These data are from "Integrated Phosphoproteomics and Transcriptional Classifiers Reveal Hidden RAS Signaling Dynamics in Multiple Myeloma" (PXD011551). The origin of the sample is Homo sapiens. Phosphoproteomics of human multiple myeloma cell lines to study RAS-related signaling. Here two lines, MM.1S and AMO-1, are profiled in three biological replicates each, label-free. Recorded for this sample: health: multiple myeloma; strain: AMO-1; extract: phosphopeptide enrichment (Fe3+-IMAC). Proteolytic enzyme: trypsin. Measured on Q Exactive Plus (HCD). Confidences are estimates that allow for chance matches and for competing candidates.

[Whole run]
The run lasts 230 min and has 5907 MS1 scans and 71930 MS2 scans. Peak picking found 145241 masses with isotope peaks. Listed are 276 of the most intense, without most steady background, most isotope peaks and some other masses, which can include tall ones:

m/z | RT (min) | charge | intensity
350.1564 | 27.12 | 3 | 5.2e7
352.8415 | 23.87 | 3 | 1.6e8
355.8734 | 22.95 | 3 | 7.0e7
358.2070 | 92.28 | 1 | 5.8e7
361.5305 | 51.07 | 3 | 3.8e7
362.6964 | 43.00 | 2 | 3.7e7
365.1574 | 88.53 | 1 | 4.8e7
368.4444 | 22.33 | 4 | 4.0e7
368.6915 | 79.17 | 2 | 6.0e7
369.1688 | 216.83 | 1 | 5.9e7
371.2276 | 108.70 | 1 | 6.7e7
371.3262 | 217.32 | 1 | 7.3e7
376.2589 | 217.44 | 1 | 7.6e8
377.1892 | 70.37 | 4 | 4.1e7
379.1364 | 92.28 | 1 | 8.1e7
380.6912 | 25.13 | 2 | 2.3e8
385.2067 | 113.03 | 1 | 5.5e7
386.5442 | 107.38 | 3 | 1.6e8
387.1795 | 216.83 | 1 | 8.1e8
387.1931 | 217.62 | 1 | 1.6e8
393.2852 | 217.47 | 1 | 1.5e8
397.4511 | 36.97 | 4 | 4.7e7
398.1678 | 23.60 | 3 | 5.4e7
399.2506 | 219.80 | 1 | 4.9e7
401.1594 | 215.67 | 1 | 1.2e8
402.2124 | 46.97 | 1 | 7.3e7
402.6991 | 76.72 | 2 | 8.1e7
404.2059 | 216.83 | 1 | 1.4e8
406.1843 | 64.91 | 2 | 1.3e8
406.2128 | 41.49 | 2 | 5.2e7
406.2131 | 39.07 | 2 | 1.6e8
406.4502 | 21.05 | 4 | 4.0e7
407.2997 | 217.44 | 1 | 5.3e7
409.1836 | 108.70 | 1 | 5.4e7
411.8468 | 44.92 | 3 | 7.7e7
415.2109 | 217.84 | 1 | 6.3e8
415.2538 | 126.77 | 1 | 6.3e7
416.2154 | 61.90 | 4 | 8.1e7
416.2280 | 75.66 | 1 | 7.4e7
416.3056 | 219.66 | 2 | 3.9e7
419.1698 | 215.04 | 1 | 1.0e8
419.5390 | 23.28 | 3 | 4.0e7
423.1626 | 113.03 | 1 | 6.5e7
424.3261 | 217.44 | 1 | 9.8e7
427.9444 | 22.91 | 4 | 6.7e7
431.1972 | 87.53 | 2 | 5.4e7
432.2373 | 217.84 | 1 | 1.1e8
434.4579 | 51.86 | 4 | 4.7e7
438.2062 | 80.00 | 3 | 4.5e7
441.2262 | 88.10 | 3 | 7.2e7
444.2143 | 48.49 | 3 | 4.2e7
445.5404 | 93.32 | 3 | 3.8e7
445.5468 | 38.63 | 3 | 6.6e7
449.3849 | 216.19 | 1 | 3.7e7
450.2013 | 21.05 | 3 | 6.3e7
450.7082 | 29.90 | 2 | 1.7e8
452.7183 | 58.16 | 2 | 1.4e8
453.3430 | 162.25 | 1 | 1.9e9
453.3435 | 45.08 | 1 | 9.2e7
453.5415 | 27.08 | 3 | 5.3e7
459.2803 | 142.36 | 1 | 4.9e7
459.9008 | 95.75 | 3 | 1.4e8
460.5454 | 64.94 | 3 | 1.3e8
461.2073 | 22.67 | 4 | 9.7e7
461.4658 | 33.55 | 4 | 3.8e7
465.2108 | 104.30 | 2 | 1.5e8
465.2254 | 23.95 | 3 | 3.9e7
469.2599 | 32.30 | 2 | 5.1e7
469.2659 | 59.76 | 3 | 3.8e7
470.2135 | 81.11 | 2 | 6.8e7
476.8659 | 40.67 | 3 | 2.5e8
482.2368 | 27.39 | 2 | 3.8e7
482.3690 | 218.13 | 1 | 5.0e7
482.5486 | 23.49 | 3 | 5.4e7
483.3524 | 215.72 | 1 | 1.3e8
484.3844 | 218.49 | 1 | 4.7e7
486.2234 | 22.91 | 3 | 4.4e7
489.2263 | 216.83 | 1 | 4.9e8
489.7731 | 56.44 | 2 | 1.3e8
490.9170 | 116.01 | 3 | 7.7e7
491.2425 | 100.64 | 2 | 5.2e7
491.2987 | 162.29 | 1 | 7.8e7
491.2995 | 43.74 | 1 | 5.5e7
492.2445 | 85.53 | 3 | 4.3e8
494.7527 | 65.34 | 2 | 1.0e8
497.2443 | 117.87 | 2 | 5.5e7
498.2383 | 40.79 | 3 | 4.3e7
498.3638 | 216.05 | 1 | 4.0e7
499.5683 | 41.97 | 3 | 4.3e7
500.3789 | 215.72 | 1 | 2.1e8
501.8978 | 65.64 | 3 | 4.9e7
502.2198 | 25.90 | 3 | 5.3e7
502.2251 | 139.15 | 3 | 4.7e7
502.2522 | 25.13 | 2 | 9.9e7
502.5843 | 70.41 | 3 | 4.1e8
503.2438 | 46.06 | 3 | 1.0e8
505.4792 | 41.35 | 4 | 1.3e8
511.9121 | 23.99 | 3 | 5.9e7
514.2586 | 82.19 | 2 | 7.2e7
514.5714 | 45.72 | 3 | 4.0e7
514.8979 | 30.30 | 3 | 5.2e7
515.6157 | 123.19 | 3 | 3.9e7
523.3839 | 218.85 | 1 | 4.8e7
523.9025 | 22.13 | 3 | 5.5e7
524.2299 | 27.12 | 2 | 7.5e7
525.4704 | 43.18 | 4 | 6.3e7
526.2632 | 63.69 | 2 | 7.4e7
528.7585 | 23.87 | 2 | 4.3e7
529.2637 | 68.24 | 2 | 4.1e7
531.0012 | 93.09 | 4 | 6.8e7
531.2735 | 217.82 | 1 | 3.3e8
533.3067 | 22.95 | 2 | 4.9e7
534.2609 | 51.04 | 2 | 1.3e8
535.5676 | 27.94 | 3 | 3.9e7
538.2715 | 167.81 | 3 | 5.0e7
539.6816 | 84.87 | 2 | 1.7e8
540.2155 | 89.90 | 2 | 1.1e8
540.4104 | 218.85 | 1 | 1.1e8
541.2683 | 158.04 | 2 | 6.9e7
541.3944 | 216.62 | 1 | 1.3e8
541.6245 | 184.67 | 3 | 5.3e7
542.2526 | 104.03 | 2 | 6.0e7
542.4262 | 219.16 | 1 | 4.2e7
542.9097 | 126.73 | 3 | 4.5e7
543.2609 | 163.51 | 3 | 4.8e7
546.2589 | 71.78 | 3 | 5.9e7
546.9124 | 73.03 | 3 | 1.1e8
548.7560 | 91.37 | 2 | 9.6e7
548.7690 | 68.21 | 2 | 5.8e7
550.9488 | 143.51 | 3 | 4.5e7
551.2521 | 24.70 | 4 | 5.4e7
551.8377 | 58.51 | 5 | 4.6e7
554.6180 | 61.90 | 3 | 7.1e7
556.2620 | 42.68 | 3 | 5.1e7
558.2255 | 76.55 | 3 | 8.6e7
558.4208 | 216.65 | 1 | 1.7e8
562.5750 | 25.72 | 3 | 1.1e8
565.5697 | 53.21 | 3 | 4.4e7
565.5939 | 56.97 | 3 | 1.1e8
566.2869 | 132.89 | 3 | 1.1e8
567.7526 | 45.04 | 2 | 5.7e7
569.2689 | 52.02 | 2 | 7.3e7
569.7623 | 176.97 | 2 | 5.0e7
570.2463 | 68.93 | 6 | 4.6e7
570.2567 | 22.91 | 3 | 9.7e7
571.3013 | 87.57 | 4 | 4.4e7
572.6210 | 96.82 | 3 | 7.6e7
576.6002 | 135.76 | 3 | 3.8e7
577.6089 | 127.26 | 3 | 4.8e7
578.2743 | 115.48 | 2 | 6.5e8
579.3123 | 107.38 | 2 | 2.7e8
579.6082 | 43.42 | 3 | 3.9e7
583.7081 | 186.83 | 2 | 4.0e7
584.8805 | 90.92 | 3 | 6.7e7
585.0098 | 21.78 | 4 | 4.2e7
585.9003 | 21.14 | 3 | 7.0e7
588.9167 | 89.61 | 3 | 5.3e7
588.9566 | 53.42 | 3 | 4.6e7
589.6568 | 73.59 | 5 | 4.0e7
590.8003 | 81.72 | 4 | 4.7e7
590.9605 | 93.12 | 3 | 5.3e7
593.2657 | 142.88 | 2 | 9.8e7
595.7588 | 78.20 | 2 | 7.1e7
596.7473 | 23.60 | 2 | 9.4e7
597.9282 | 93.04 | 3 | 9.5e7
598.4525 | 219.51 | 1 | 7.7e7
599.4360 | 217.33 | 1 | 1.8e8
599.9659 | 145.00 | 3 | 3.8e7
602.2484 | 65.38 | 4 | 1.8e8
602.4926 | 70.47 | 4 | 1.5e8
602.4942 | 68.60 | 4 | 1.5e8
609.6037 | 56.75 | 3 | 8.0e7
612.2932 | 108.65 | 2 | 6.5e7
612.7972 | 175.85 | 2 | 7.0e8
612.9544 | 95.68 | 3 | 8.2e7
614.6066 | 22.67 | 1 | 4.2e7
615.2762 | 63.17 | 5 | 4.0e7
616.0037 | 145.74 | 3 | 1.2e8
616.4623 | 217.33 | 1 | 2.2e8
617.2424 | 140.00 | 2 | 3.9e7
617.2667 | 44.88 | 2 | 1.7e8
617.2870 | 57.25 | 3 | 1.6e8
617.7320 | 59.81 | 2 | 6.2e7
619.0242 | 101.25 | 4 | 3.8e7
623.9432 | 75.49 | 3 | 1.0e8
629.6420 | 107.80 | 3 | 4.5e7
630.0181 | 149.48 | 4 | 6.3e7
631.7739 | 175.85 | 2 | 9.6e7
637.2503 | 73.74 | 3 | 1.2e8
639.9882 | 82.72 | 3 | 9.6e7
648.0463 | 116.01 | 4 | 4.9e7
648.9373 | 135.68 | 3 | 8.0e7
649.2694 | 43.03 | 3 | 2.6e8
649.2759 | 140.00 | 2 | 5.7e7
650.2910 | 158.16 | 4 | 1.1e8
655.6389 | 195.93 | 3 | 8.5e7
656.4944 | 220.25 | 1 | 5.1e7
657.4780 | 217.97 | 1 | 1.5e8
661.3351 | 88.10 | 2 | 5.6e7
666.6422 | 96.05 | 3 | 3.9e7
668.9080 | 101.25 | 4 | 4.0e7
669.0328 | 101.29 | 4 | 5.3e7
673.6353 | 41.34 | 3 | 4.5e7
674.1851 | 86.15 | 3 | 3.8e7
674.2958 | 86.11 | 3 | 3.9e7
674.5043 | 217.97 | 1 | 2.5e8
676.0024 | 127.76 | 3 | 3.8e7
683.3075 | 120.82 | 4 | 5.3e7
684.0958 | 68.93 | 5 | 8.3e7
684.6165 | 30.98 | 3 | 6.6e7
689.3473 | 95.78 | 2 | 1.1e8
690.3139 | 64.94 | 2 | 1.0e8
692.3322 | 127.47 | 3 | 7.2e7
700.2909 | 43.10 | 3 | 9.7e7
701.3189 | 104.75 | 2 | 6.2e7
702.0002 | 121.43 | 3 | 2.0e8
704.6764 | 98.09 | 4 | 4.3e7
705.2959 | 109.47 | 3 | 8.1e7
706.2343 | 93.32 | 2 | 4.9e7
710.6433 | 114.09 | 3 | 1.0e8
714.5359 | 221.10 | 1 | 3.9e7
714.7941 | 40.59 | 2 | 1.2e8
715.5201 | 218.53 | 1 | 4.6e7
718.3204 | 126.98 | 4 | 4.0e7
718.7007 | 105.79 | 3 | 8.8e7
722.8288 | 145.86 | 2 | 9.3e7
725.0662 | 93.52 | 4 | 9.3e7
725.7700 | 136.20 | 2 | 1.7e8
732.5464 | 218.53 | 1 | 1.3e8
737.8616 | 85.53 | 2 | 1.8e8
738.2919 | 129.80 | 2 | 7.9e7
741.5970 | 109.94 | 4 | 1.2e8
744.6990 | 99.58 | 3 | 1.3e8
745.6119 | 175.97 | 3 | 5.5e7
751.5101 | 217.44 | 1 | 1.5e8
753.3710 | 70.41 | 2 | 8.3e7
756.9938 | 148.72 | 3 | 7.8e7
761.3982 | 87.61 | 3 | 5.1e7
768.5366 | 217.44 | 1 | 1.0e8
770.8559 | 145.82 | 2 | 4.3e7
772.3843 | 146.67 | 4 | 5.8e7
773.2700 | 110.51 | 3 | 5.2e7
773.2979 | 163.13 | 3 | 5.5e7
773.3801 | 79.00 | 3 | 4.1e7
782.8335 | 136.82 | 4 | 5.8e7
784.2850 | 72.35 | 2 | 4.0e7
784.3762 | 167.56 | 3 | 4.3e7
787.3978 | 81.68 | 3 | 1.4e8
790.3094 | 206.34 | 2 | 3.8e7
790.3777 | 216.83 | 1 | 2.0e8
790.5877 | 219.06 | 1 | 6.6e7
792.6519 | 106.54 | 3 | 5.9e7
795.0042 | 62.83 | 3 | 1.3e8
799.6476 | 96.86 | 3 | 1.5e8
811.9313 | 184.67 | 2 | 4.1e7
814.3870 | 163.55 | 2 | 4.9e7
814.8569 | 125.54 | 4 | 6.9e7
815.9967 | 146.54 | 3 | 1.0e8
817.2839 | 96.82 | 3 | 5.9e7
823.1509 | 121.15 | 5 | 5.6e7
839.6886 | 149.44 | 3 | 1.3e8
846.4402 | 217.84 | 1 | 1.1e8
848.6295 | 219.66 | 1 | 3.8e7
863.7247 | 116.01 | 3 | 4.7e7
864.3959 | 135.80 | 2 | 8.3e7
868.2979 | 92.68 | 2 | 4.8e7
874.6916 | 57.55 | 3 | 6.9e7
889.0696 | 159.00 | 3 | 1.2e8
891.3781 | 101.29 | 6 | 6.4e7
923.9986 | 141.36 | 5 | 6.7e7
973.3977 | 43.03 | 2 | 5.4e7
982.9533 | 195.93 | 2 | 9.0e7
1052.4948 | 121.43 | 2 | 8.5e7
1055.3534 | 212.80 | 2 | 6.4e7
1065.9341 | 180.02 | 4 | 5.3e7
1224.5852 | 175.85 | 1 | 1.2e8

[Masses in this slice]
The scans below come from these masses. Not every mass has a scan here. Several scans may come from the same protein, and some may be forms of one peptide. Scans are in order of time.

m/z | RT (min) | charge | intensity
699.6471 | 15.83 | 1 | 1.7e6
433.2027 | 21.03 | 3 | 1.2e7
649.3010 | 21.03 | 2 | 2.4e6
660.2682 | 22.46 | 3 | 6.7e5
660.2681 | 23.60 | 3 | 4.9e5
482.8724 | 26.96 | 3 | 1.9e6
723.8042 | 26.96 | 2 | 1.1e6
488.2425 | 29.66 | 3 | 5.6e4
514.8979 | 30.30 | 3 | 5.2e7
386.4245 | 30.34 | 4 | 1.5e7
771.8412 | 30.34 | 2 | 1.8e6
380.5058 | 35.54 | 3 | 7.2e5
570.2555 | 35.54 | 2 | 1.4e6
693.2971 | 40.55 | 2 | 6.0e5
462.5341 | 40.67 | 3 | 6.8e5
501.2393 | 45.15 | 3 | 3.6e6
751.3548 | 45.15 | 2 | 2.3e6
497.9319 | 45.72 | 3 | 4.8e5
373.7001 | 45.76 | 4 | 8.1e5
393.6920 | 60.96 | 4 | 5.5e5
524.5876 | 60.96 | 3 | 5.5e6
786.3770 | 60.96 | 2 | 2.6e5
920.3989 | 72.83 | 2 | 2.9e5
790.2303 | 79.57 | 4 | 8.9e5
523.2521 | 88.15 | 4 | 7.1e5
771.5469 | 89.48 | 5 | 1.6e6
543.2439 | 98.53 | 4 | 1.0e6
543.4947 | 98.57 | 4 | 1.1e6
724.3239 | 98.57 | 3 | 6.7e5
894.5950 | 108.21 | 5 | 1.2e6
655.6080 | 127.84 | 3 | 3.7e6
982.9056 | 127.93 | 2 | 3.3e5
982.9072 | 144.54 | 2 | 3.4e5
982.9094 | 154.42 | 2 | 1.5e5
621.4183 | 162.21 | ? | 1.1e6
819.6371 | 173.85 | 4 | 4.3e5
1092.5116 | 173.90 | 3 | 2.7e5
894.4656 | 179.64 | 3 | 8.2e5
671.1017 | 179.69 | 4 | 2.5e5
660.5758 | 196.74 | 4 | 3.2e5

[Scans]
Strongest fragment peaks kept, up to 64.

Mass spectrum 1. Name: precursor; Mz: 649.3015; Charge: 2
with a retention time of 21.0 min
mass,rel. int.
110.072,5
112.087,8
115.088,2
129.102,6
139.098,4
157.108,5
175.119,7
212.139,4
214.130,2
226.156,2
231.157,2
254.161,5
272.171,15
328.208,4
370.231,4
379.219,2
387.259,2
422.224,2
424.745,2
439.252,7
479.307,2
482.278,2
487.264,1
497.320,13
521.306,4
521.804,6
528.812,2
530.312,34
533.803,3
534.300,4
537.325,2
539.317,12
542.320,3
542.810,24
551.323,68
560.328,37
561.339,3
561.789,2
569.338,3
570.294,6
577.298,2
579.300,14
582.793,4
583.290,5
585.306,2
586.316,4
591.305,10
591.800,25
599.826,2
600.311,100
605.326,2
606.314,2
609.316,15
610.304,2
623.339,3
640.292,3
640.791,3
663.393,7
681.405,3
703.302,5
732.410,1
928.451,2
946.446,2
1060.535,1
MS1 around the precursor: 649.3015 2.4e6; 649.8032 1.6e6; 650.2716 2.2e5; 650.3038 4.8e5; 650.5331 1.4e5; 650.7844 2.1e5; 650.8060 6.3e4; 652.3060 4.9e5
Sequences that fit:
  RGRS(+79.97)PS(+79.97)PKPR 0.99
Peak identities:
600.311,p-H3PO4 2+
272.171,y2
497.320,y4
112.087,imm. R-NH3
663.393,y6-H3PO4
439.252,b4-H3PO4
175.119,y1
254.161,y2-H2O
703.302,b6-H3PO4
157.108,y1-H2O
370.231,b3
640.791,p-NH3 2+
640.292,p-H2O 2+
928.451,b8-H3PO4
479.307,y4-H2O
214.130,b2

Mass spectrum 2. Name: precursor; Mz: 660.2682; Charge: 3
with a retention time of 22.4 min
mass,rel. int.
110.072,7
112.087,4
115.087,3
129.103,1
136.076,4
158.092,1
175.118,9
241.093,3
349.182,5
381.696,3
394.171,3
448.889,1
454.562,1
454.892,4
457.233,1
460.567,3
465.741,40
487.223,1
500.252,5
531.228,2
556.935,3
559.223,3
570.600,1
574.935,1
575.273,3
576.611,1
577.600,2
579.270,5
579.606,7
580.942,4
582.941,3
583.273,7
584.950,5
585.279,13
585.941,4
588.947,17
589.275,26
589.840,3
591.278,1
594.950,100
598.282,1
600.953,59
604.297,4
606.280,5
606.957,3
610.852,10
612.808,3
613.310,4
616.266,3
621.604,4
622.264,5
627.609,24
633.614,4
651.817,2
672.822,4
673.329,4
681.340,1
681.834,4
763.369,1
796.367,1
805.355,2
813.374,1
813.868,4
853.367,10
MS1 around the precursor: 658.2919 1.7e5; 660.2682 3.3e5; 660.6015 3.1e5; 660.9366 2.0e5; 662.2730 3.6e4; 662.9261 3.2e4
Sequences that fit:
  GGSGYHS(+79.97)RS(+79.97)PARQESSR 0.60
  GGS(+79.97)GYHSRS(+79.97)PARQESSR 0.15
  GGSGY(+79.97)HSRS(+79.97)PARQESSR 0.10
The fragments leave the site open.
Peak identities for the leading candidate:
465.741,y8 2+
627.609,p-H3PO4 3+
175.118,y1
110.072,imm. H
606.280,y5
500.252,y9-H3PO4 2+
349.182,y3
136.076,imm. Y
112.087,imm. R-NH3
241.093,b4-H2O
381.696,y6 2+
559.223,b6
531.228,a6
158.092,y1-NH3

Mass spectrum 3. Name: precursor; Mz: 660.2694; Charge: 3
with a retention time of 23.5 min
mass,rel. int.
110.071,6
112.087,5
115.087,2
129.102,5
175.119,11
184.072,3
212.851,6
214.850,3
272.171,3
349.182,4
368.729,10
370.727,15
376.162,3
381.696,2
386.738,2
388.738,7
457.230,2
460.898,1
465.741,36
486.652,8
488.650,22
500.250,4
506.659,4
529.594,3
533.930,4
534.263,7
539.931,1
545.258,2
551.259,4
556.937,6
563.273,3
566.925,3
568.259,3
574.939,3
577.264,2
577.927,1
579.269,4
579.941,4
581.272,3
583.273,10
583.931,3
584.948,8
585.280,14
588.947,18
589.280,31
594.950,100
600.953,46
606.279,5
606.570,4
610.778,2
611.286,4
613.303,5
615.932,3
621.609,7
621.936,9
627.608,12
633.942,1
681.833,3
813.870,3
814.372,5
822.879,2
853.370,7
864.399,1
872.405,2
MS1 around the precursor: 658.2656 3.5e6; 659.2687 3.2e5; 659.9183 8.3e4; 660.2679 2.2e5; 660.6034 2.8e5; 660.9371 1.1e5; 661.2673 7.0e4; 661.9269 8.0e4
Sequences that fit:
  GGS(+79.97)GYHSRS(+79.97)PARQESSR 0.40
  GGSGY(+79.97)HSRS(+79.97)PARQESSR 0.30
  GGSGYHS(+79.97)RS(+79.97)PARQESSR 0.20
The fragments leave the site open.
Peak identities for the leading candidate:
465.741,y8 2+
627.608,p-H3PO4 3+
175.119,y1
110.071,imm. H
112.087,imm. R-NH3
606.279,y5
349.182,y3
500.250,y9-H3PO4 2+
184.072,b3-H3PO4
381.696,y6 2+
457.230,y8-NH3 2+

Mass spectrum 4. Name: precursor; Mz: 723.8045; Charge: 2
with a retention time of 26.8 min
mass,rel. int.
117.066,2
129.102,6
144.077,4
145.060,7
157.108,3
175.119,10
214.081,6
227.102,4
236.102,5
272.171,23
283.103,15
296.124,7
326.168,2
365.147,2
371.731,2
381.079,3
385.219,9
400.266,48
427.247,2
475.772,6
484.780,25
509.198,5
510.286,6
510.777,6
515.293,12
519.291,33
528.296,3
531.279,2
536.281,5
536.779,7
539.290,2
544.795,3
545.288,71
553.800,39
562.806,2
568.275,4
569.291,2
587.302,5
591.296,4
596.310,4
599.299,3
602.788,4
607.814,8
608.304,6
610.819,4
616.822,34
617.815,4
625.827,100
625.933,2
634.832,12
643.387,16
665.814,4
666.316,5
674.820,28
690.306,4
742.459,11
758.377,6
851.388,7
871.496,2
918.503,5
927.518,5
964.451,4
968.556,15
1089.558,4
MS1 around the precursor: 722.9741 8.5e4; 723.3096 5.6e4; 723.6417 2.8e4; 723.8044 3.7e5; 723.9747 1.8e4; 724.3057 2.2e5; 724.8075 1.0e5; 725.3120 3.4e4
Sequences that fit:
  SGS(+79.97)S(+79.97)PEVKDKPR 0.95
  S(+79.97)GSS(+79.97)PEVKDKPR 0.05
The fragments leave the site open.
Peak identities for the leading candidate:
400.266,y3
519.291,y9-H3PO4 2+
674.820,p-H3PO4 2+
484.780,y8 2+
272.171,y2
643.387,y5
968.556,y8
515.293,y4
742.459,y6
175.119,y1
145.060,b2
214.081,b3-H3PO4
475.772,y8-H2O 2+
602.788,y10-H3PO4 2+
568.275,y9 2+
381.079,b4-H3PO4
157.108,y1-H2O
871.496,y7
371.731,y6 2+
427.247,y7-H2O 2+
569.291,int PEVKD
117.066,a2
326.168,int PEV

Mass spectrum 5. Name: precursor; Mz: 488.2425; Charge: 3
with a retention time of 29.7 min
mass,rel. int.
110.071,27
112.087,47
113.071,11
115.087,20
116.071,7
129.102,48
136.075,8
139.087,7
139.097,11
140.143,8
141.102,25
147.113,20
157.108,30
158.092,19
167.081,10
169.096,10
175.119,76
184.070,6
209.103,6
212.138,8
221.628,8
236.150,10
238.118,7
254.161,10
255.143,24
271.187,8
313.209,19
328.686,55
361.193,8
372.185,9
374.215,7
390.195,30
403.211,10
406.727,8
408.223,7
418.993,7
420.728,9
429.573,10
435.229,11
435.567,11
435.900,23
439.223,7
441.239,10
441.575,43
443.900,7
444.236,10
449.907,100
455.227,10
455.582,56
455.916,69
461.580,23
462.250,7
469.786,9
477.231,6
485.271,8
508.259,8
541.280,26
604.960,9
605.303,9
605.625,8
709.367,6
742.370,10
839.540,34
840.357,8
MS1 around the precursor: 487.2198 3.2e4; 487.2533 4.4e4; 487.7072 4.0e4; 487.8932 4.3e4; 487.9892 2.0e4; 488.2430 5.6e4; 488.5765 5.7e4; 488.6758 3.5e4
Sequences that fit:
  RRET(+79.97)PSPRPMR 0.50
  RRETPS(+79.97)PRPMR 0.45
The fragments leave the site open.
Peak identities for the leading candidate:
175.119,y1
455.916,p-H3PO4 3+ iso1
455.582,p-H3PO4 3+
328.686,y5 2+
112.087,imm. R-NH3
157.108,b2 2+
158.092,y1-NH3
313.209,b2
403.211,y3
420.728,y7 2+
221.628,b3 2+
462.250,y8-H3PO4 2+
709.367,b6-H3PO4

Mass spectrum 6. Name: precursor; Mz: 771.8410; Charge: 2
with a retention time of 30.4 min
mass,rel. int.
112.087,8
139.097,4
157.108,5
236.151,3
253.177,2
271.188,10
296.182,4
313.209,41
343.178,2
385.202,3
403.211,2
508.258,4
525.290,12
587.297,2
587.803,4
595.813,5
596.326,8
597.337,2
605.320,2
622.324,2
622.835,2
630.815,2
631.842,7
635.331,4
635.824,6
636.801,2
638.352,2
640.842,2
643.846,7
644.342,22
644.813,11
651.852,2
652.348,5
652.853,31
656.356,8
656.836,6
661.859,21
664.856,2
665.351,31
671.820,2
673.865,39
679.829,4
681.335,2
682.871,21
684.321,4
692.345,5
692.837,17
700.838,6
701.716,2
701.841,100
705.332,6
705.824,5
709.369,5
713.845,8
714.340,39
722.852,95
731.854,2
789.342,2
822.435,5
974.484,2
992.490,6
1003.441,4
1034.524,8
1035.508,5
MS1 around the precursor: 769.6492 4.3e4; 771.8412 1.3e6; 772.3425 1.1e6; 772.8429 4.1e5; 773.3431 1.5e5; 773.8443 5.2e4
Sequences that fit:
  RRET(+79.97)PS(+79.97)PRPMR 0.99
Peak identities:
722.852,p-H3PO4 2+
313.209,b2
525.290,b4-H3PO4
644.813,y10-H3PO4 2+
656.356,y5
112.087,imm. R-NH3
822.435,y7-H3PO4
157.108,y1-H2O
296.182,b2-NH3
1003.441,y8-H3PO4
385.202,y3-H2O
403.211,y3
789.342,b6-H3PO4

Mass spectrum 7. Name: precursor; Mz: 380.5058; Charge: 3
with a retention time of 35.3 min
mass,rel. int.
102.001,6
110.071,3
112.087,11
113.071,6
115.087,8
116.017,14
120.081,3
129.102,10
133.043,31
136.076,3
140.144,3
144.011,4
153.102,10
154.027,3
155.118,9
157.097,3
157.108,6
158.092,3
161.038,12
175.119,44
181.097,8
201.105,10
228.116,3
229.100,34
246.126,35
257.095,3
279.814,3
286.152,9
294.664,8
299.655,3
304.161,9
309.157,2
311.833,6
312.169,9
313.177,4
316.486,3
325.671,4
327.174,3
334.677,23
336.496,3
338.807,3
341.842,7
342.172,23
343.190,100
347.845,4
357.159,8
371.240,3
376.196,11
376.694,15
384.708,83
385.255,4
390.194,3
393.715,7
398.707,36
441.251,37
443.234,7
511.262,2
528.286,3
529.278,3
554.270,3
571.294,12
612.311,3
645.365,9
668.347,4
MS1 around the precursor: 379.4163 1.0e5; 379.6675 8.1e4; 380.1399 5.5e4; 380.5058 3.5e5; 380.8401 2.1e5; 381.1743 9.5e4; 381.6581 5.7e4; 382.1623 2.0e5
Sequences that fit:
  C(+57.02)LT(+79.97)PQRER 0.99
Peak identities:
343.190,y5 2+
384.708,y6-H3PO4 2+
175.119,y1
441.251,y7-H3PO4 2+
246.126,a2
133.043,a1
334.677,y5-NH3 2+
571.294,y4-NH3
112.087,imm. R-NH3
286.152,y2-H2O
304.161,y2
294.664,y4 2+
357.159,b3-H3PO4
443.234,y3-NH3
157.108,y1-H2O
668.347,y5-NH3
347.845,p-H3PO4 3+
158.092,y1-NH3
511.262,int PQRE

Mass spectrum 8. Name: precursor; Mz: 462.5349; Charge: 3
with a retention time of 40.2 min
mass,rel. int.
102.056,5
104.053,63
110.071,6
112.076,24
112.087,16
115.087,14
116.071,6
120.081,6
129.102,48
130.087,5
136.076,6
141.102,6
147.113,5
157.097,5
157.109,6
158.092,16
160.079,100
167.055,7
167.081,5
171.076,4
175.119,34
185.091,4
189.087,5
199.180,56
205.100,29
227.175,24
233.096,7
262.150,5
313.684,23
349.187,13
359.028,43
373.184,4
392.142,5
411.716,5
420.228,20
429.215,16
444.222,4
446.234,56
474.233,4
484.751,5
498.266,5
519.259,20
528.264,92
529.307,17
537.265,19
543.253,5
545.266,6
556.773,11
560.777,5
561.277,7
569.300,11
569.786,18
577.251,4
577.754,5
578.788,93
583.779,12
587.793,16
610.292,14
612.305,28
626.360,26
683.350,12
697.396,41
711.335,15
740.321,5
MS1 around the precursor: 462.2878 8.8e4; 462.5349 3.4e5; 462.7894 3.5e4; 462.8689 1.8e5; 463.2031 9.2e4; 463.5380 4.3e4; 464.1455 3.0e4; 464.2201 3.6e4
Sequences that fit:
  MTSERAPS(+79.97)PSSR 0.99
Peak identities:
578.788,y11-H3PO4 2+
528.264,y10-H3PO4 2+
104.053,imm. M
446.234,y4
175.119,y1
205.100,a2
612.305,y6-H3PO4
420.228,y8-H3PO4 2+
112.087,imm. R-NH3
158.092,y1-NH3
683.350,y7-H3PO4
233.096,b2
157.109,y1-H2O
189.087,int TS
577.754,y10 2+ iso1
262.150,y2
157.097,int PS-CO
484.751,y9-H3PO4 2+
102.056,imm. E
167.081,int PS-H2O
171.076,int TS-H2O
474.233,int TSER
373.184,int SER
444.222,int SERA
185.091,int PS
577.251,y10 2+

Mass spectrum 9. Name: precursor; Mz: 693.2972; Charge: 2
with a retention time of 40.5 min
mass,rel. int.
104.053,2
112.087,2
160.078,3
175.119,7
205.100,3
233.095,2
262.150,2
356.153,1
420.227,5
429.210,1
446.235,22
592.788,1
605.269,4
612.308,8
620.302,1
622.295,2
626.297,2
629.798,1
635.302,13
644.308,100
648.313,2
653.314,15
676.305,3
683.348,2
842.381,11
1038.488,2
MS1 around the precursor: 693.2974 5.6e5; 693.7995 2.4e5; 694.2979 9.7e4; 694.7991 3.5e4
Same neutral mass as scan 8, at another charge and at about the same time. Recurring here: scan 8's b2, y1, y2 and y4.
Sequences that fit:
  MTSERAPS(+79.97)PSSR 0.99
Peak identities:
644.308,p-H3PO4 2+
446.235,y4
842.381,b8-H3PO4
612.308,y6-H3PO4
175.119,y1
420.227,y8-H3PO4 2+
605.269,b5
676.305,b6
205.100,a2
233.095,b2
112.087,imm. R-NH3
262.150,y2
648.313,a6
104.053,imm. M
683.348,y7-H3PO4
429.210,y4-NH3

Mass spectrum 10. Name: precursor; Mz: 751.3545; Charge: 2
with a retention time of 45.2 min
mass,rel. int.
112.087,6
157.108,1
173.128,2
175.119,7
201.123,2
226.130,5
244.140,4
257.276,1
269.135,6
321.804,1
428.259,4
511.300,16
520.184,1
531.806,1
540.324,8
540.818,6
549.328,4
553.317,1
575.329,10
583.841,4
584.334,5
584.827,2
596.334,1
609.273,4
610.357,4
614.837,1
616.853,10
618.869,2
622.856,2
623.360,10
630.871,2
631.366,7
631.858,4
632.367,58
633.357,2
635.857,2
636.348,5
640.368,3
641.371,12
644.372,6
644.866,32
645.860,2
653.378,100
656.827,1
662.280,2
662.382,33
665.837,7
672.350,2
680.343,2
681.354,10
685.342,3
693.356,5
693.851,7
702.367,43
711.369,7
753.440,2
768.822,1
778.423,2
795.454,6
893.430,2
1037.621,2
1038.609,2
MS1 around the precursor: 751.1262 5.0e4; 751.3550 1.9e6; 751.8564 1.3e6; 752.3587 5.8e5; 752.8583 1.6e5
Sequences that fit:
  TVART(+79.97)PLGQRS(+79.97)R 0.90
Peak identities:
702.367,p-H3PO4 2+
511.300,b5-H3PO4
175.119,y1
112.087,imm. R-NH3
795.454,y7-H3PO4
609.273,b5
428.259,b4
244.140,y2-H3PO4
173.128,a2
893.430,y7
201.123,b2
531.806,b10-H3PO4 2+
157.108,y1-H2O

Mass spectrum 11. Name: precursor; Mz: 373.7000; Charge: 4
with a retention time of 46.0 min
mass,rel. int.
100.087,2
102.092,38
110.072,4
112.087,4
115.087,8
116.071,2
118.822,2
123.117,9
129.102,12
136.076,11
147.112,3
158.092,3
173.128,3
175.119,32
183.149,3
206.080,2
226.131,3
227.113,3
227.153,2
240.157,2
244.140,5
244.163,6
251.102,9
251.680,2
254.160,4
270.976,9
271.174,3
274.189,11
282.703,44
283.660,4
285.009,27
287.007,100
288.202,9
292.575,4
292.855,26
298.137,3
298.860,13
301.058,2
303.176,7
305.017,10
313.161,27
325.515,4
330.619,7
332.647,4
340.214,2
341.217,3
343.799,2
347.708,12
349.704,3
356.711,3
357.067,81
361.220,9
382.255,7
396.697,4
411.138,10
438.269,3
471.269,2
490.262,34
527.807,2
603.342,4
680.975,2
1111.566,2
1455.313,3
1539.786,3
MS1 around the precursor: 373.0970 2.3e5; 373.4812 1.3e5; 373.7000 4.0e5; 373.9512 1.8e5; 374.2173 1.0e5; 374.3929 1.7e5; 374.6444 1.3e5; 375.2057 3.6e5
Sequences that fit:
  SRS(+79.97)PRKPIDSLR 0.99
Peak identities:
490.262,y4
175.119,y1
313.161,b3-H3PO4
347.708,b6-H3PO4 2+
411.138,b3
361.220,y9 3+
288.202,y2
382.255,int PRK
244.140,b2
603.342,y5
112.087,imm. R-NH3
396.697,b6 2+
332.647,b5 2+
283.660,b5-H3PO4 2+
158.092,y1-NH3
227.113,b2-NH3
271.174,y2-NH3
226.131,b2-H2O

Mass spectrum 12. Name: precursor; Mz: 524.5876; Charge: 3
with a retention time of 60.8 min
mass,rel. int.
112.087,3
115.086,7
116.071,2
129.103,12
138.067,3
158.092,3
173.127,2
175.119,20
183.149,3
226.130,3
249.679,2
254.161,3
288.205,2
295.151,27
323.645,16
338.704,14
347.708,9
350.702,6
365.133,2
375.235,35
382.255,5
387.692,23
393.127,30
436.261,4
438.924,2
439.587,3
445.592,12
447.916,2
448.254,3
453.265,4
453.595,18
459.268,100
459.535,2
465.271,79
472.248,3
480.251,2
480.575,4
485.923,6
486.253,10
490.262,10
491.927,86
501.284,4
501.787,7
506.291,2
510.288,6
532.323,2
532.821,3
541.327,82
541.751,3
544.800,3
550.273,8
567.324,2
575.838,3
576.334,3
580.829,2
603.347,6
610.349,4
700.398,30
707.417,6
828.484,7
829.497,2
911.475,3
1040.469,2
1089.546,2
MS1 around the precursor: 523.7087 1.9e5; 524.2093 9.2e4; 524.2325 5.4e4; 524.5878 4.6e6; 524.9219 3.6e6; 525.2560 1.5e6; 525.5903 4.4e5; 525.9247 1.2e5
Against scan 11, this peptide measures about 79.97 Da heavier. Recurring here: scan 11's y1, y2, y4 and y5.
Sequences that fit:
  S(+79.97)RS(+79.97)PRKPIDSLR 0.99
Peak identities:
491.927,p-H3PO4 3+
541.327,y9 2+
375.235,y3
700.398,y6
393.127,b3-H3PO4
387.692,b6-H3PO4 2+
175.119,y1
323.645,b5-H3PO4 2+
490.262,y4
550.273,b9-H3PO4 2+
603.347,y5
707.417,int PRKPID
350.702,y6 2+
382.255,int PRK
226.130,b2-H3PO4
112.087,imm. R-NH3
575.838,y10-H3PO4 2+
472.248,y4-H2O
158.092,y1-NH3
254.161,int PR
541.751,b8 2+
288.205,y2
532.323,y9-H2O 2+

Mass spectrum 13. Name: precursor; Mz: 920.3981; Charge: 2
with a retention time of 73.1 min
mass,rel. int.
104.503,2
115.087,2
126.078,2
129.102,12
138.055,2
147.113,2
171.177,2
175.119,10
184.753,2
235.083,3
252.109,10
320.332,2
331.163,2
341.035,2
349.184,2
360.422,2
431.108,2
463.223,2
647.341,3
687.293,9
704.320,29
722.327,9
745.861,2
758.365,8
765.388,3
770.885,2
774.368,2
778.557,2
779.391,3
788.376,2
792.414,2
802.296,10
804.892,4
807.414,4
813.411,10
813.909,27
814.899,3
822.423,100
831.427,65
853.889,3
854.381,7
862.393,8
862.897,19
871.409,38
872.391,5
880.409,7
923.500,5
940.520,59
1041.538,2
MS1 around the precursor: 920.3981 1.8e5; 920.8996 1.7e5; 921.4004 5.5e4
Sequences that fit:
  NHS(+79.97)GSRT(+79.97)PPVALNSSR 0.55
  NHSGS(+79.97)RT(+79.97)PPVALNSSR 0.30
  NHS(+79.97)GS(+79.97)RTPPVALNSSR 0.05
The fragments leave the site open.
Peak identities for the leading candidate:
940.520,y9
871.409,p-H3PO4 2+
252.109,b2
802.296,b7-H3PO4
175.119,y1
854.381,y15-H2O 2+
923.500,y9-NH3
647.341,y6
235.083,b2-NH3
349.184,y3
745.861,y14-H3PO4 2+
463.223,y4

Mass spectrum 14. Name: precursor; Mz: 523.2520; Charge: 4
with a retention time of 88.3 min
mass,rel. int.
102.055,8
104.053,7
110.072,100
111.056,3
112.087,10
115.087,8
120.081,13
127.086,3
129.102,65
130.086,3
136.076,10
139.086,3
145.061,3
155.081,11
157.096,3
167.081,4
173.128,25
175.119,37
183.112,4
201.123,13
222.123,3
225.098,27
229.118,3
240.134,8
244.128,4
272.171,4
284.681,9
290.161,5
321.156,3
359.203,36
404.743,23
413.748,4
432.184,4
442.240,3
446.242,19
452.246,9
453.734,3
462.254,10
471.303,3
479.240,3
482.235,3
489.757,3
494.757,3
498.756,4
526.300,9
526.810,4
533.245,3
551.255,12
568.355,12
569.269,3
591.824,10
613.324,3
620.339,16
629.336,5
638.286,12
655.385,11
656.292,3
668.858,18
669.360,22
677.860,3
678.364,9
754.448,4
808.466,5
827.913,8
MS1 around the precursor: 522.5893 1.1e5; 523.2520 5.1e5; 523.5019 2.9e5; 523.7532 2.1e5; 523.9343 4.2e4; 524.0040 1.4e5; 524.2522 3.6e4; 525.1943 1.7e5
Sequences that fit:
  HSLSGSSPGMKDIPRT(+79.97)PSR 0.95
Peak identities:
110.072,imm. H
175.119,y1
359.203,y3
225.098,b2
173.128,int SL-CO
404.743,y7-H3PO4 2+
669.360,y12-H3PO4 2+ iso1
668.858,y12-H3PO4 2+
620.339,y11-H3PO4 2+
201.123,int SL
638.286,b7-H2O
551.255,b6-H2O
155.081,int PG
591.824,y10-H3PO4 2+
112.087,imm. R-NH3
462.254,y8-H3PO4 2+
526.300,y9-H3PO4 2+
827.913,y16-H3PO4 2+
104.053,imm. M
183.112,int SL-H2O
498.756,p-H3PO4 4+
244.128,int KD
656.292,b7
482.235,b5
442.240,y4-H3PO4
229.118,int DI
127.086,int PG-CO
453.734,y7 2+
569.269,b6
145.061,int SG

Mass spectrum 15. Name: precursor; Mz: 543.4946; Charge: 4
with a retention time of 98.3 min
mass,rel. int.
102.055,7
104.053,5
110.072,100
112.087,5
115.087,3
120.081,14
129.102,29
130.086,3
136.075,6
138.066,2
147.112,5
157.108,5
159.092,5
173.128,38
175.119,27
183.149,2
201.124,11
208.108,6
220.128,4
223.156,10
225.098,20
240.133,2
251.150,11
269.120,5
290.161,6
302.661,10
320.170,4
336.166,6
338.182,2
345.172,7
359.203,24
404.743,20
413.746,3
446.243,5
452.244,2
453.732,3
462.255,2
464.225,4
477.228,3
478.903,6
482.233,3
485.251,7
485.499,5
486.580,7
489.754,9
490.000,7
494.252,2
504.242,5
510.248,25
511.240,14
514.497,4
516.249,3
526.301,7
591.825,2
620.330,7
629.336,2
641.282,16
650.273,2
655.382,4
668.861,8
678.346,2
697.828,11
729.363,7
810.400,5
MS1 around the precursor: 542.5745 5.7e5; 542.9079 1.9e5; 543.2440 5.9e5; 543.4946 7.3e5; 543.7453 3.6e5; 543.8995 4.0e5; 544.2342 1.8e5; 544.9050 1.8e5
Sequences that fit:
  HSLSGSS(+79.97)PGMKDIPRT(+79.97)PSR with an M+1 precursor 0.70
  HSLSGS(+79.97)SPGMKDIPRT(+79.97)PSR with an M+1 precursor 0.15
  HSLS(+79.97)GSSPGMKDIPRT(+79.97)PSR with an M+1 precursor 0.10
The fragments leave the site open.
Peak identities for the leading candidate:
110.072,imm. H
173.128,int SL-CO
175.119,y1
359.203,y3
225.098,b2
404.743,y7-H3PO4 2+
511.240,y8 2+
201.124,int SL
668.861,y12-H3PO4 2+
620.330,y11-H3PO4 2+
526.301,y9-H3PO4 2+
478.903,y12 3+
112.087,imm. R-NH3
104.053,imm. M
157.108,y1-H2O
464.225,b5-H2O
320.170,b3-H2O
453.732,y7 2+
482.233,b5
338.182,b3
591.825,y10-H3PO4 2+
462.255,y8-H3PO4 2+

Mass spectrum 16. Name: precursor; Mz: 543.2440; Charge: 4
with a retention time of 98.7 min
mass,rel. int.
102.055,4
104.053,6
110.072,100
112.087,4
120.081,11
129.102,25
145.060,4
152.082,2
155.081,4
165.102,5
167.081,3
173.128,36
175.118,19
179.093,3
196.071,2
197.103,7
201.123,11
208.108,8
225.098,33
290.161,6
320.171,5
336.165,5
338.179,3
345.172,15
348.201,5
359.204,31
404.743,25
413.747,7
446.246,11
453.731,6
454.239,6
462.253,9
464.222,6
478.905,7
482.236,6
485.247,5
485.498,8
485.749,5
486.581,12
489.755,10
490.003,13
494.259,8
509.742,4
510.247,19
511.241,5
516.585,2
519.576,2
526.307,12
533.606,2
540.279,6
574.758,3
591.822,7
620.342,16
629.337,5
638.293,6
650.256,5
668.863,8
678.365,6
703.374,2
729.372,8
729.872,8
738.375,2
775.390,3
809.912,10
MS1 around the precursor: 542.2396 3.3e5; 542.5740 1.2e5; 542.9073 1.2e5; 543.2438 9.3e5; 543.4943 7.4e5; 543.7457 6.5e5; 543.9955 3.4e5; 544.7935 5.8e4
Against scan 14, the neutral mass is about 79.97 Da heavier. Recurring here: that scan's b2, b5, y1, y3 and y7 2+.
Sequences that fit:
  HSLSGSS(+79.97)PGMKDIPRT(+79.97)PSR 0.65
  HSLSGS(+79.97)SPGMKDIPRT(+79.97)PSR 0.20
  HSLS(+79.97)GSSPGMKDIPRT(+79.97)PSR 0.05
The fragments leave the site open.
Peak identities for the leading candidate:
110.072,imm. H
173.128,int SL-CO
225.098,b2
359.204,y3
404.743,y7-H3PO4 2+
175.118,y1
620.342,y11-H3PO4 2+
526.307,y9-H3PO4 2+
201.123,int SL
462.253,y8-H3PO4 2+
668.863,y12-H3PO4 2+
478.905,y12 3+
591.822,y10-H3PO4 2+
197.103,a2
464.222,b5-H2O
104.053,imm. M
453.731,y7 2+
482.236,b5
454.239,a5
638.293,b7-H3PO4
320.171,b3-H2O
348.201,y6-H3PO4 2+
511.241,y8 2+
145.060,int SG
155.081,int PG
112.087,imm. R-NH3
338.179,b3

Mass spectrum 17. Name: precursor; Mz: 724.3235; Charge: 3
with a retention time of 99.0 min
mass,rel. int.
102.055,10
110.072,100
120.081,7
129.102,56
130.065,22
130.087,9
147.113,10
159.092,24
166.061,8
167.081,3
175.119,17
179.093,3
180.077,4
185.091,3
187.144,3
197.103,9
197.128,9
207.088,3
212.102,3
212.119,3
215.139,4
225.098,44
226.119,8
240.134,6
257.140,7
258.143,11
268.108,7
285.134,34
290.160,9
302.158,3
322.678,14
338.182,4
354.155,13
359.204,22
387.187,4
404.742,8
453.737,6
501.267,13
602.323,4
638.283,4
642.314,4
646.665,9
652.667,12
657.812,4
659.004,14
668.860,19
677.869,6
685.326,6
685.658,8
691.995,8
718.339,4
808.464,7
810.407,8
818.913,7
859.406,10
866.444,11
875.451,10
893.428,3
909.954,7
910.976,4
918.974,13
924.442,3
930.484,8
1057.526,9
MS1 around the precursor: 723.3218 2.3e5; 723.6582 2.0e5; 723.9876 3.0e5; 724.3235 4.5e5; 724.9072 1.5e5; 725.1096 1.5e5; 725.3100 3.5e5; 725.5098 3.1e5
Sequences that fit:
  HSLS(+79.97)GSSPGMKDIPRT(+79.97)PSR with an M+1 precursor 0.40
  HSLSGSS(+79.97)PGMKDIPRT(+79.97)PSR with an M+1 precursor 0.35
  HSLSGS(+79.97)SPGMKDIPRT(+79.97)PSR with an M+1 precursor 0.10
The fragments leave the site open.
Peak identities for the leading candidate:
110.072,imm. H
225.098,b2
359.204,y3
668.860,y12-H3PO4 2+
175.119,y1
197.103,a2
404.742,y7-H3PO4 2+
638.283,b7-H3PO4
338.182,b3
207.088,b2-H2O
924.442,y17-H3PO4 2+

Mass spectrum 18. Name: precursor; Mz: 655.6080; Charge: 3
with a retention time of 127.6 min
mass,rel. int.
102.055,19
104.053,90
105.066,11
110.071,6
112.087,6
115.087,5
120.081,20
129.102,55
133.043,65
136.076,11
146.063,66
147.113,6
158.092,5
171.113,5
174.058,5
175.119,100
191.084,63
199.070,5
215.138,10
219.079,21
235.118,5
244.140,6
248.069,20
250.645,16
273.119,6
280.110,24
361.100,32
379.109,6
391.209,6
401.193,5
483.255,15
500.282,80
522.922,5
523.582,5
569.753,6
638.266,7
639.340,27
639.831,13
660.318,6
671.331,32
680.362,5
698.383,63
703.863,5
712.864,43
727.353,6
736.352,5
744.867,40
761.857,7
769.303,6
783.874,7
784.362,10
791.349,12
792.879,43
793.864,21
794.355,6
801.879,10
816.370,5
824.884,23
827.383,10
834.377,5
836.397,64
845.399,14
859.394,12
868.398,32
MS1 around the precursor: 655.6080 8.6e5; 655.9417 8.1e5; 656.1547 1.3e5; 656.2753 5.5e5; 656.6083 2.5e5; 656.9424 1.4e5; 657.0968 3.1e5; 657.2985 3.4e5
Sequences that fit:
  MSC(+57.02)FSRPSM(+15.99)S(+79.97)PTPLDR 0.85
  MSC(+57.02)FSRPS(+79.97)M(+15.99)SPTPLDR 0.10
The fragments leave the site open.
Peak identities for the leading candidate:
175.119,y1
104.053,imm. M
500.282,y4
133.043,imm. C(cam)
191.084,a2
698.383,y6
744.867,y13-H3PO4 2+
868.398,y15-H3PO4 2+
361.100,b3-H2O
671.331,y12-H3PO4 2+
824.884,y14-H3PO4 2+
219.079,b2
120.081,imm. F
248.069,int SC(+57.02)
250.645,y4 2+
483.255,y4-NH3
379.109,b3
112.087,imm. R-NH3
391.209,int FSR
244.140,int SR
273.119,y2-NH3
158.092,y1-NH3

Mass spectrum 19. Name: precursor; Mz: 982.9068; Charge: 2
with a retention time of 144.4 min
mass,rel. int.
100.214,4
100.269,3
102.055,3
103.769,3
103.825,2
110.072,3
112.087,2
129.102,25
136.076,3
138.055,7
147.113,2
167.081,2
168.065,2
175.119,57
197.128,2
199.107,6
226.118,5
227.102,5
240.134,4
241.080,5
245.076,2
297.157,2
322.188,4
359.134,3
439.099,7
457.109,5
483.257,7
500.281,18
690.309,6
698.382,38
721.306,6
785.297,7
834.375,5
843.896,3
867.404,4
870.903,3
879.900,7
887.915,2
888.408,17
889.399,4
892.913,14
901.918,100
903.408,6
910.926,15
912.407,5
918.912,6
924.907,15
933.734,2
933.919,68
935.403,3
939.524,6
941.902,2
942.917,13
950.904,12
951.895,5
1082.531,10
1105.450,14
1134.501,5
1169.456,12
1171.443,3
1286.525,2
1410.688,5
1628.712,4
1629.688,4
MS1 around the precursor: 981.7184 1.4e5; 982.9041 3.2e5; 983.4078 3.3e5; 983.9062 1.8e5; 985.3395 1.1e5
The same neutral mass as scan 18, at another charge, but 17 min later. A modification may sit on another residue here, which would move the fragments between the two sites. Shared peaks include that scan's y1, y4 and y6.
Sequences that fit:
  M(+15.99)SC(+57.02)FSRPSMS(+79.97)PTPLDR 0.80
  M(+15.99)SC(+57.02)FSRPS(+79.97)MSPTPLDR 0.05
The fragments leave the site open.
Peak identities for the leading candidate:
933.919,p-H3PO4 2+
175.119,y1
698.382,y6
500.281,y4
950.904,p-CH4SO 2+
1169.456,b10-H3PO4
1082.531,y10-H3PO4
483.257,y4-NH3
785.297,b6
721.306,b6-CH4SO
112.087,imm. R-NH3

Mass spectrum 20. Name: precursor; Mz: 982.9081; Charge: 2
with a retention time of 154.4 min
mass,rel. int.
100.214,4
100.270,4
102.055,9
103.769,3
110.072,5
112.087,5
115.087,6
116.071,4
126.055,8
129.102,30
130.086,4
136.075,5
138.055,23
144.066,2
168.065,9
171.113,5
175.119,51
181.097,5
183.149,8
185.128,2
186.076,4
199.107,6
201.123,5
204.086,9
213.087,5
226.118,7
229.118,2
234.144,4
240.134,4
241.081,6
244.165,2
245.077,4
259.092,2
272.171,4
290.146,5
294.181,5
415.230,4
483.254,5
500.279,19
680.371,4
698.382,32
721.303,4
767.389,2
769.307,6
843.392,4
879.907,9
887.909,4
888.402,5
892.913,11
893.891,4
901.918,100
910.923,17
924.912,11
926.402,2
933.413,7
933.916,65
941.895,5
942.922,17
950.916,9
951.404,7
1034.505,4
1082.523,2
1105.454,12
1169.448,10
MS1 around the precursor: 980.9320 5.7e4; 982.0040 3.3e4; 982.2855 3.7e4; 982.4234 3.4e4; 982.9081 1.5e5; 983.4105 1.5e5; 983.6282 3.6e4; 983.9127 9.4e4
Same neutral mass as scan 18, in a different charge state, but 27 min later. The peaks in common include scan 18's y1, y4 and y6.
Sequences that fit:
  MSC(+57.02)FSRPSM(+15.99)S(+79.97)PTPLDR 0.75
  M(+15.99)SC(+57.02)FSRPS(+79.97)MSPTPLDR 0.10
  MSC(+57.02)FSRPS(+79.97)M(+15.99)SPTPLDR 0.05
The fragments leave the site open.
Peak identities for the leading candidate:
933.916,p-H3PO4 2+
175.119,y1
698.382,y6
500.279,y4
1169.448,b10-H3PO4
769.307,b6
483.254,y4-NH3
112.087,imm. R-NH3
290.146,y2
680.371,y6-H2O

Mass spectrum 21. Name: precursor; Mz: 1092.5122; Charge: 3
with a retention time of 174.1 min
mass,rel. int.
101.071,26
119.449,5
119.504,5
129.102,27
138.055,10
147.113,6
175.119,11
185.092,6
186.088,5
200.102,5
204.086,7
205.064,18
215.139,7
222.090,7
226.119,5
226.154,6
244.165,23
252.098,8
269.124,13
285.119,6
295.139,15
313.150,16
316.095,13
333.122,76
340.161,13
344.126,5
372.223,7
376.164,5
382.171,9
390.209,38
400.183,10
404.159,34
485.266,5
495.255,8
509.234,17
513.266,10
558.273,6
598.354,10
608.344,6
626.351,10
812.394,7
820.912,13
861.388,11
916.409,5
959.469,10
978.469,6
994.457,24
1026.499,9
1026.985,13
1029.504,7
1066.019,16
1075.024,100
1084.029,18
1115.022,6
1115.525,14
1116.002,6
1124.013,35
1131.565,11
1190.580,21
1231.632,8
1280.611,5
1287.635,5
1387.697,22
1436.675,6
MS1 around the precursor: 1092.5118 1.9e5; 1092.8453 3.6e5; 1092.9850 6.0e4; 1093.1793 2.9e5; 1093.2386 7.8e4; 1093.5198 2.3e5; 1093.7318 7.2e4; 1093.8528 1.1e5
Sequences that fit:
  M(+15.99)GQAPSQSLLPPAQDQPRS(+79.97)PVPSAFSDQSR 0.90
Peak identities:
1075.024,y20-H3PO4 2+
333.122,b3
390.209,y3
1124.013,y20 2+
404.159,b4
101.071,imm. Q
994.457,y9
1387.697,y26-H3PO4 2+
1190.580,y11
205.064,b2
509.234,int PPAQD
313.150,int PSQ
295.139,int PSQ-H2O
316.095,b3-NH3
269.124,b3-CH4SO
820.912,y15-H3PO4 2+
340.161,b4-CH4SO
1131.565,y21-H3PO4 2+
861.388,y15-NH3 2+
175.119,y1
626.351,int PSQSLL
400.183,int PSQS
513.266,int PSQSL
1026.499,y19-H3PO4 2+
1231.632,y23-H3PO4 2+
1029.504,b10
185.092,int PS
1436.675,y26 2+
200.102,int QA
186.088,int GQ
226.119,int QP
376.164,a4
1280.611,y23 2+

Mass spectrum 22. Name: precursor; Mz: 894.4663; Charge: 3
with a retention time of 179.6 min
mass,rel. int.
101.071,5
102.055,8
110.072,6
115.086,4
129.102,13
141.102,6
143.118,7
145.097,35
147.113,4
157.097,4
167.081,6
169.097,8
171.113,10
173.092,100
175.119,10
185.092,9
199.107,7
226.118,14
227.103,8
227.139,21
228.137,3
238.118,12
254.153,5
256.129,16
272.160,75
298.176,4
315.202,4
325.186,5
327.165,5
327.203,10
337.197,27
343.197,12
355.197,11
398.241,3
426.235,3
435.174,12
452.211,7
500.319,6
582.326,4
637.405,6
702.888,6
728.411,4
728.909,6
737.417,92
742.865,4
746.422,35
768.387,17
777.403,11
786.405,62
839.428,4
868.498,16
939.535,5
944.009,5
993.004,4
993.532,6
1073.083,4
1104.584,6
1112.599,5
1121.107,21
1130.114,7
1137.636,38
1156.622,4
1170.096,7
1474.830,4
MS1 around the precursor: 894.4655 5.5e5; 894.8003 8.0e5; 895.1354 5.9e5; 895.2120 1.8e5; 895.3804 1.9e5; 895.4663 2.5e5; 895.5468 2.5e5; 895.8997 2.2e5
Sequences that fit:
  TAVAPSAVNLADPRT(+79.97)PTAPAVNLAGAR 0.85
Peak identities:
173.092,b2
737.417,y15-H3PO4 2+
272.160,b3
786.405,y15 2+
1137.636,y12
145.097,a2
1121.107,y23-H3PO4 2+
868.498,y9
256.129,int APS
435.174,int PRT(+79.97)
238.118,int APS-H2O
343.197,b4
777.403,y15-H2O 2+
355.197,int VAPS
171.113,int AV
327.203,int VNL
175.119,y1
185.092,int PS
169.097,int AP
199.107,int PT
143.118,int AV-CO
1170.096,y23 2+
167.081,int PS-H2O
141.102,int AP-CO
939.535,y10
254.153,b3-H2O
944.009,y19-H3PO4 2+
325.186,b4-H2O
327.165,int APSA
157.097,int PS-CO
582.326,int PSAVNL
1156.622,y24-H3PO4 2+
993.004,y19 2+
315.202,a4
398.241,int AVNL

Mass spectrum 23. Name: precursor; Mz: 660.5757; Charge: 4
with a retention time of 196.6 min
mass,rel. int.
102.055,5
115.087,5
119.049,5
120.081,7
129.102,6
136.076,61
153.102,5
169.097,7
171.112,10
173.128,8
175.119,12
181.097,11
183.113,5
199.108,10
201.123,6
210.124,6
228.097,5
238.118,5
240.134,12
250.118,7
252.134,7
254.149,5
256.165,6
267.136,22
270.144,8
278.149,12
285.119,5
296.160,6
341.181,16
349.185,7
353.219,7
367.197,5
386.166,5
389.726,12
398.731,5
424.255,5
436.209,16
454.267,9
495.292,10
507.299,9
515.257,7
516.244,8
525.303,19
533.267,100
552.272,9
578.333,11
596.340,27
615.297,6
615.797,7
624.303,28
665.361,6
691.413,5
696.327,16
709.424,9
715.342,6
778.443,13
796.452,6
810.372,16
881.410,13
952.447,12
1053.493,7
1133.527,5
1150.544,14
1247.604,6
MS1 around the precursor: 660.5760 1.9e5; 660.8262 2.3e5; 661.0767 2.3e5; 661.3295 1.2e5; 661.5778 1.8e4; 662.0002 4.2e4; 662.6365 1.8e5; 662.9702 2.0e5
Sequences that fit:
  TPAALAALSLTGS(+79.97)GTPPTAANYPSSSR 0.40
  TPAALAALSLTGSGT(+79.97)PPTAANYPSSSR 0.35
  TPAALAALSLT(+79.97)GSGTPPTAANYPSSSR 0.20
  TPAALAALS(+79.97)LTGSGTPPTAANYPSSSR 0.05
The fragments leave the site open.
Peak identities for the leading candidate:
533.267,y5
136.076,imm. Y
624.303,y12 2+
596.340,b7
267.136,y5 2+
525.303,b6
341.181,b4
810.372,y7
696.327,y6
436.209,y4
1150.544,y11
778.443,b9-H2O
881.410,y8
240.134,int PAA
952.447,y9
175.119,y1
278.149,int TPP-H2O
181.097,b2-H2O
578.333,b7-H2O
199.108,b2
495.292,int PAALAA
171.112,a2
454.267,b5
709.424,b8
270.144,b3
173.128,int LS-CO
516.244,y5-NH3
515.257,y5-H2O
169.097,int PA
252.134,b3-H2O
353.219,int PAAL
349.185,y3
615.797,y12-H2O 2+ iso1
1053.493,y10
615.297,y12-H2O 2+
296.160,int TPP
796.452,b9
1247.604,y12
256.165,int AAL
201.123,int LS
424.255,int PAALA
367.197,int PPTA
183.113,int LS-H2O
1133.527,y11-NH3
691.413,b8-H2O

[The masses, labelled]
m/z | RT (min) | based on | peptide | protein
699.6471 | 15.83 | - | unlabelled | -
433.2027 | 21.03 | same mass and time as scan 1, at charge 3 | RGRS(+79.97)PS(+79.97)PKPR | SRRM2
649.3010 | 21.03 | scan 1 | RGRS(+79.97)PS(+79.97)PKPR | SRRM2
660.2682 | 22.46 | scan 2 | GGSGYHS(+79.97)RS(+79.97)PARQESSR (site uncertain) | SRRM2
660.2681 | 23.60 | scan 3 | GGS(+79.97)GYHSRS(+79.97)PARQESSR (site uncertain) | SRRM2
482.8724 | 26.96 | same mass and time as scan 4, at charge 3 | SGS(+79.97)S(+79.97)PEVKDKPR (site uncertain) | SRRM2
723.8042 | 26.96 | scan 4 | SGS(+79.97)S(+79.97)PEVKDKPR (site uncertain) | SRRM2
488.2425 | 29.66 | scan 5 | RRET(+79.97)PSPRPMR (site uncertain) | SRRM2
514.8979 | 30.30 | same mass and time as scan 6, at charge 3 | RRET(+79.97)PS(+79.97)PRPMR | SRRM2
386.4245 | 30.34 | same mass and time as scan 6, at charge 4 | RRET(+79.97)PS(+79.97)PRPMR | SRRM2
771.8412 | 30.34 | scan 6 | RRET(+79.97)PS(+79.97)PRPMR | SRRM2
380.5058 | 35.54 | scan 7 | C(+57.02)LT(+79.97)PQRER | SRRM2
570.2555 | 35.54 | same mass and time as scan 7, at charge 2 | C(+57.02)LT(+79.97)PQRER | SRRM2
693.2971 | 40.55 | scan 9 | MTSERAPS(+79.97)PSSR | SRRM2
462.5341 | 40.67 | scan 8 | MTSERAPS(+79.97)PSSR | SRRM2
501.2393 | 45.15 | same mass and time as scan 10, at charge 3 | TVART(+79.97)PLGQRS(+79.97)R | SRRM2
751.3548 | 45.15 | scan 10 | TVART(+79.97)PLGQRS(+79.97)R | SRRM2
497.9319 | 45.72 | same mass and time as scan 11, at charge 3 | SRS(+79.97)PRKPIDSLR | SRRM2
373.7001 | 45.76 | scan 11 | SRS(+79.97)PRKPIDSLR | SRRM2
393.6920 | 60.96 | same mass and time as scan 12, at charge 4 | S(+79.97)RS(+79.97)PRKPIDSLR | SRRM2
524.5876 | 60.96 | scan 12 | S(+79.97)RS(+79.97)PRKPIDSLR | SRRM2
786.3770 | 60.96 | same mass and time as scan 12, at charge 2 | S(+79.97)RS(+79.97)PRKPIDSLR | SRRM2
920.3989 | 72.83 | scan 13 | NHS(+79.97)GSRT(+79.97)PPVALNSSR (site uncertain) | SRRM2
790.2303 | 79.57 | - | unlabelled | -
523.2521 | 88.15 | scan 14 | HSLSGSSPGMKDIPRT(+79.97)PSR | SRRM2
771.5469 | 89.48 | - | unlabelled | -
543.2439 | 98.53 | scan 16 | HSLSGSS(+79.97)PGMKDIPRT(+79.97)PSR (site uncertain) | SRRM2
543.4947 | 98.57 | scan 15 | HSLSGSS(+79.97)PGMKDIPRT(+79.97)PSR with an M+1 precursor (site uncertain) | SRRM2
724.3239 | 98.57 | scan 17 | HSLS(+79.97)GSSPGMKDIPRT(+79.97)PSR with an M+1 precursor (site uncertain) | SRRM2
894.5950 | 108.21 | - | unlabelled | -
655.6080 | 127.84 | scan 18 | MSC(+57.02)FSRPSM(+15.99)S(+79.97)PTPLDR (site uncertain) | SRRM2
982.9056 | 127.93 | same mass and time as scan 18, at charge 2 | MSC(+57.02)FSRPSM(+15.99)S(+79.97)PTPLDR (site uncertain) | SRRM2
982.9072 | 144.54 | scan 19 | M(+15.99)SC(+57.02)FSRPSMS(+79.97)PTPLDR (site uncertain) | SRRM2
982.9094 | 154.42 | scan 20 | MSC(+57.02)FSRPSM(+15.99)S(+79.97)PTPLDR (site uncertain) | SRRM2
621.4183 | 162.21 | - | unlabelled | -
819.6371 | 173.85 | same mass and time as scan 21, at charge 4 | M(+15.99)GQAPSQSLLPPAQDQPRS(+79.97)PVPSAFSDQSR | SRRM2
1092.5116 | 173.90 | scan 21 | M(+15.99)GQAPSQSLLPPAQDQPRS(+79.97)PVPSAFSDQSR | SRRM2
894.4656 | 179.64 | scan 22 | TAVAPSAVNLADPRT(+79.97)PTAPAVNLAGAR | SRRM2
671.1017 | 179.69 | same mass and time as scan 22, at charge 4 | TAVAPSAVNLADPRT(+79.97)PTAPAVNLAGAR | SRRM2
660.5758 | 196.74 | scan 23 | TPAALAALSLTGS(+79.97)GTPPTAANYPSSSR (site uncertain) | SRRM2

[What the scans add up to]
- Scans 1, 2, 3, 4, 5, 6, 7, 8, 9, 10, 11, 12, 13, 14, 15, 16, 17, 18, 19, 20, 21, 22 and 23: 14 peptides of Serine/arginine repetitive matrix protein 2 (SRRM2, Q9UQ35). These scans cover residues 1457-1475, 1509-1516, 1527-1538, 1598-1609, 1759-1768, 1816-1832, 2098-2129, 2275-2328, 2419-2460, 2675-2686 and 2735-2745 of its 2752 residues.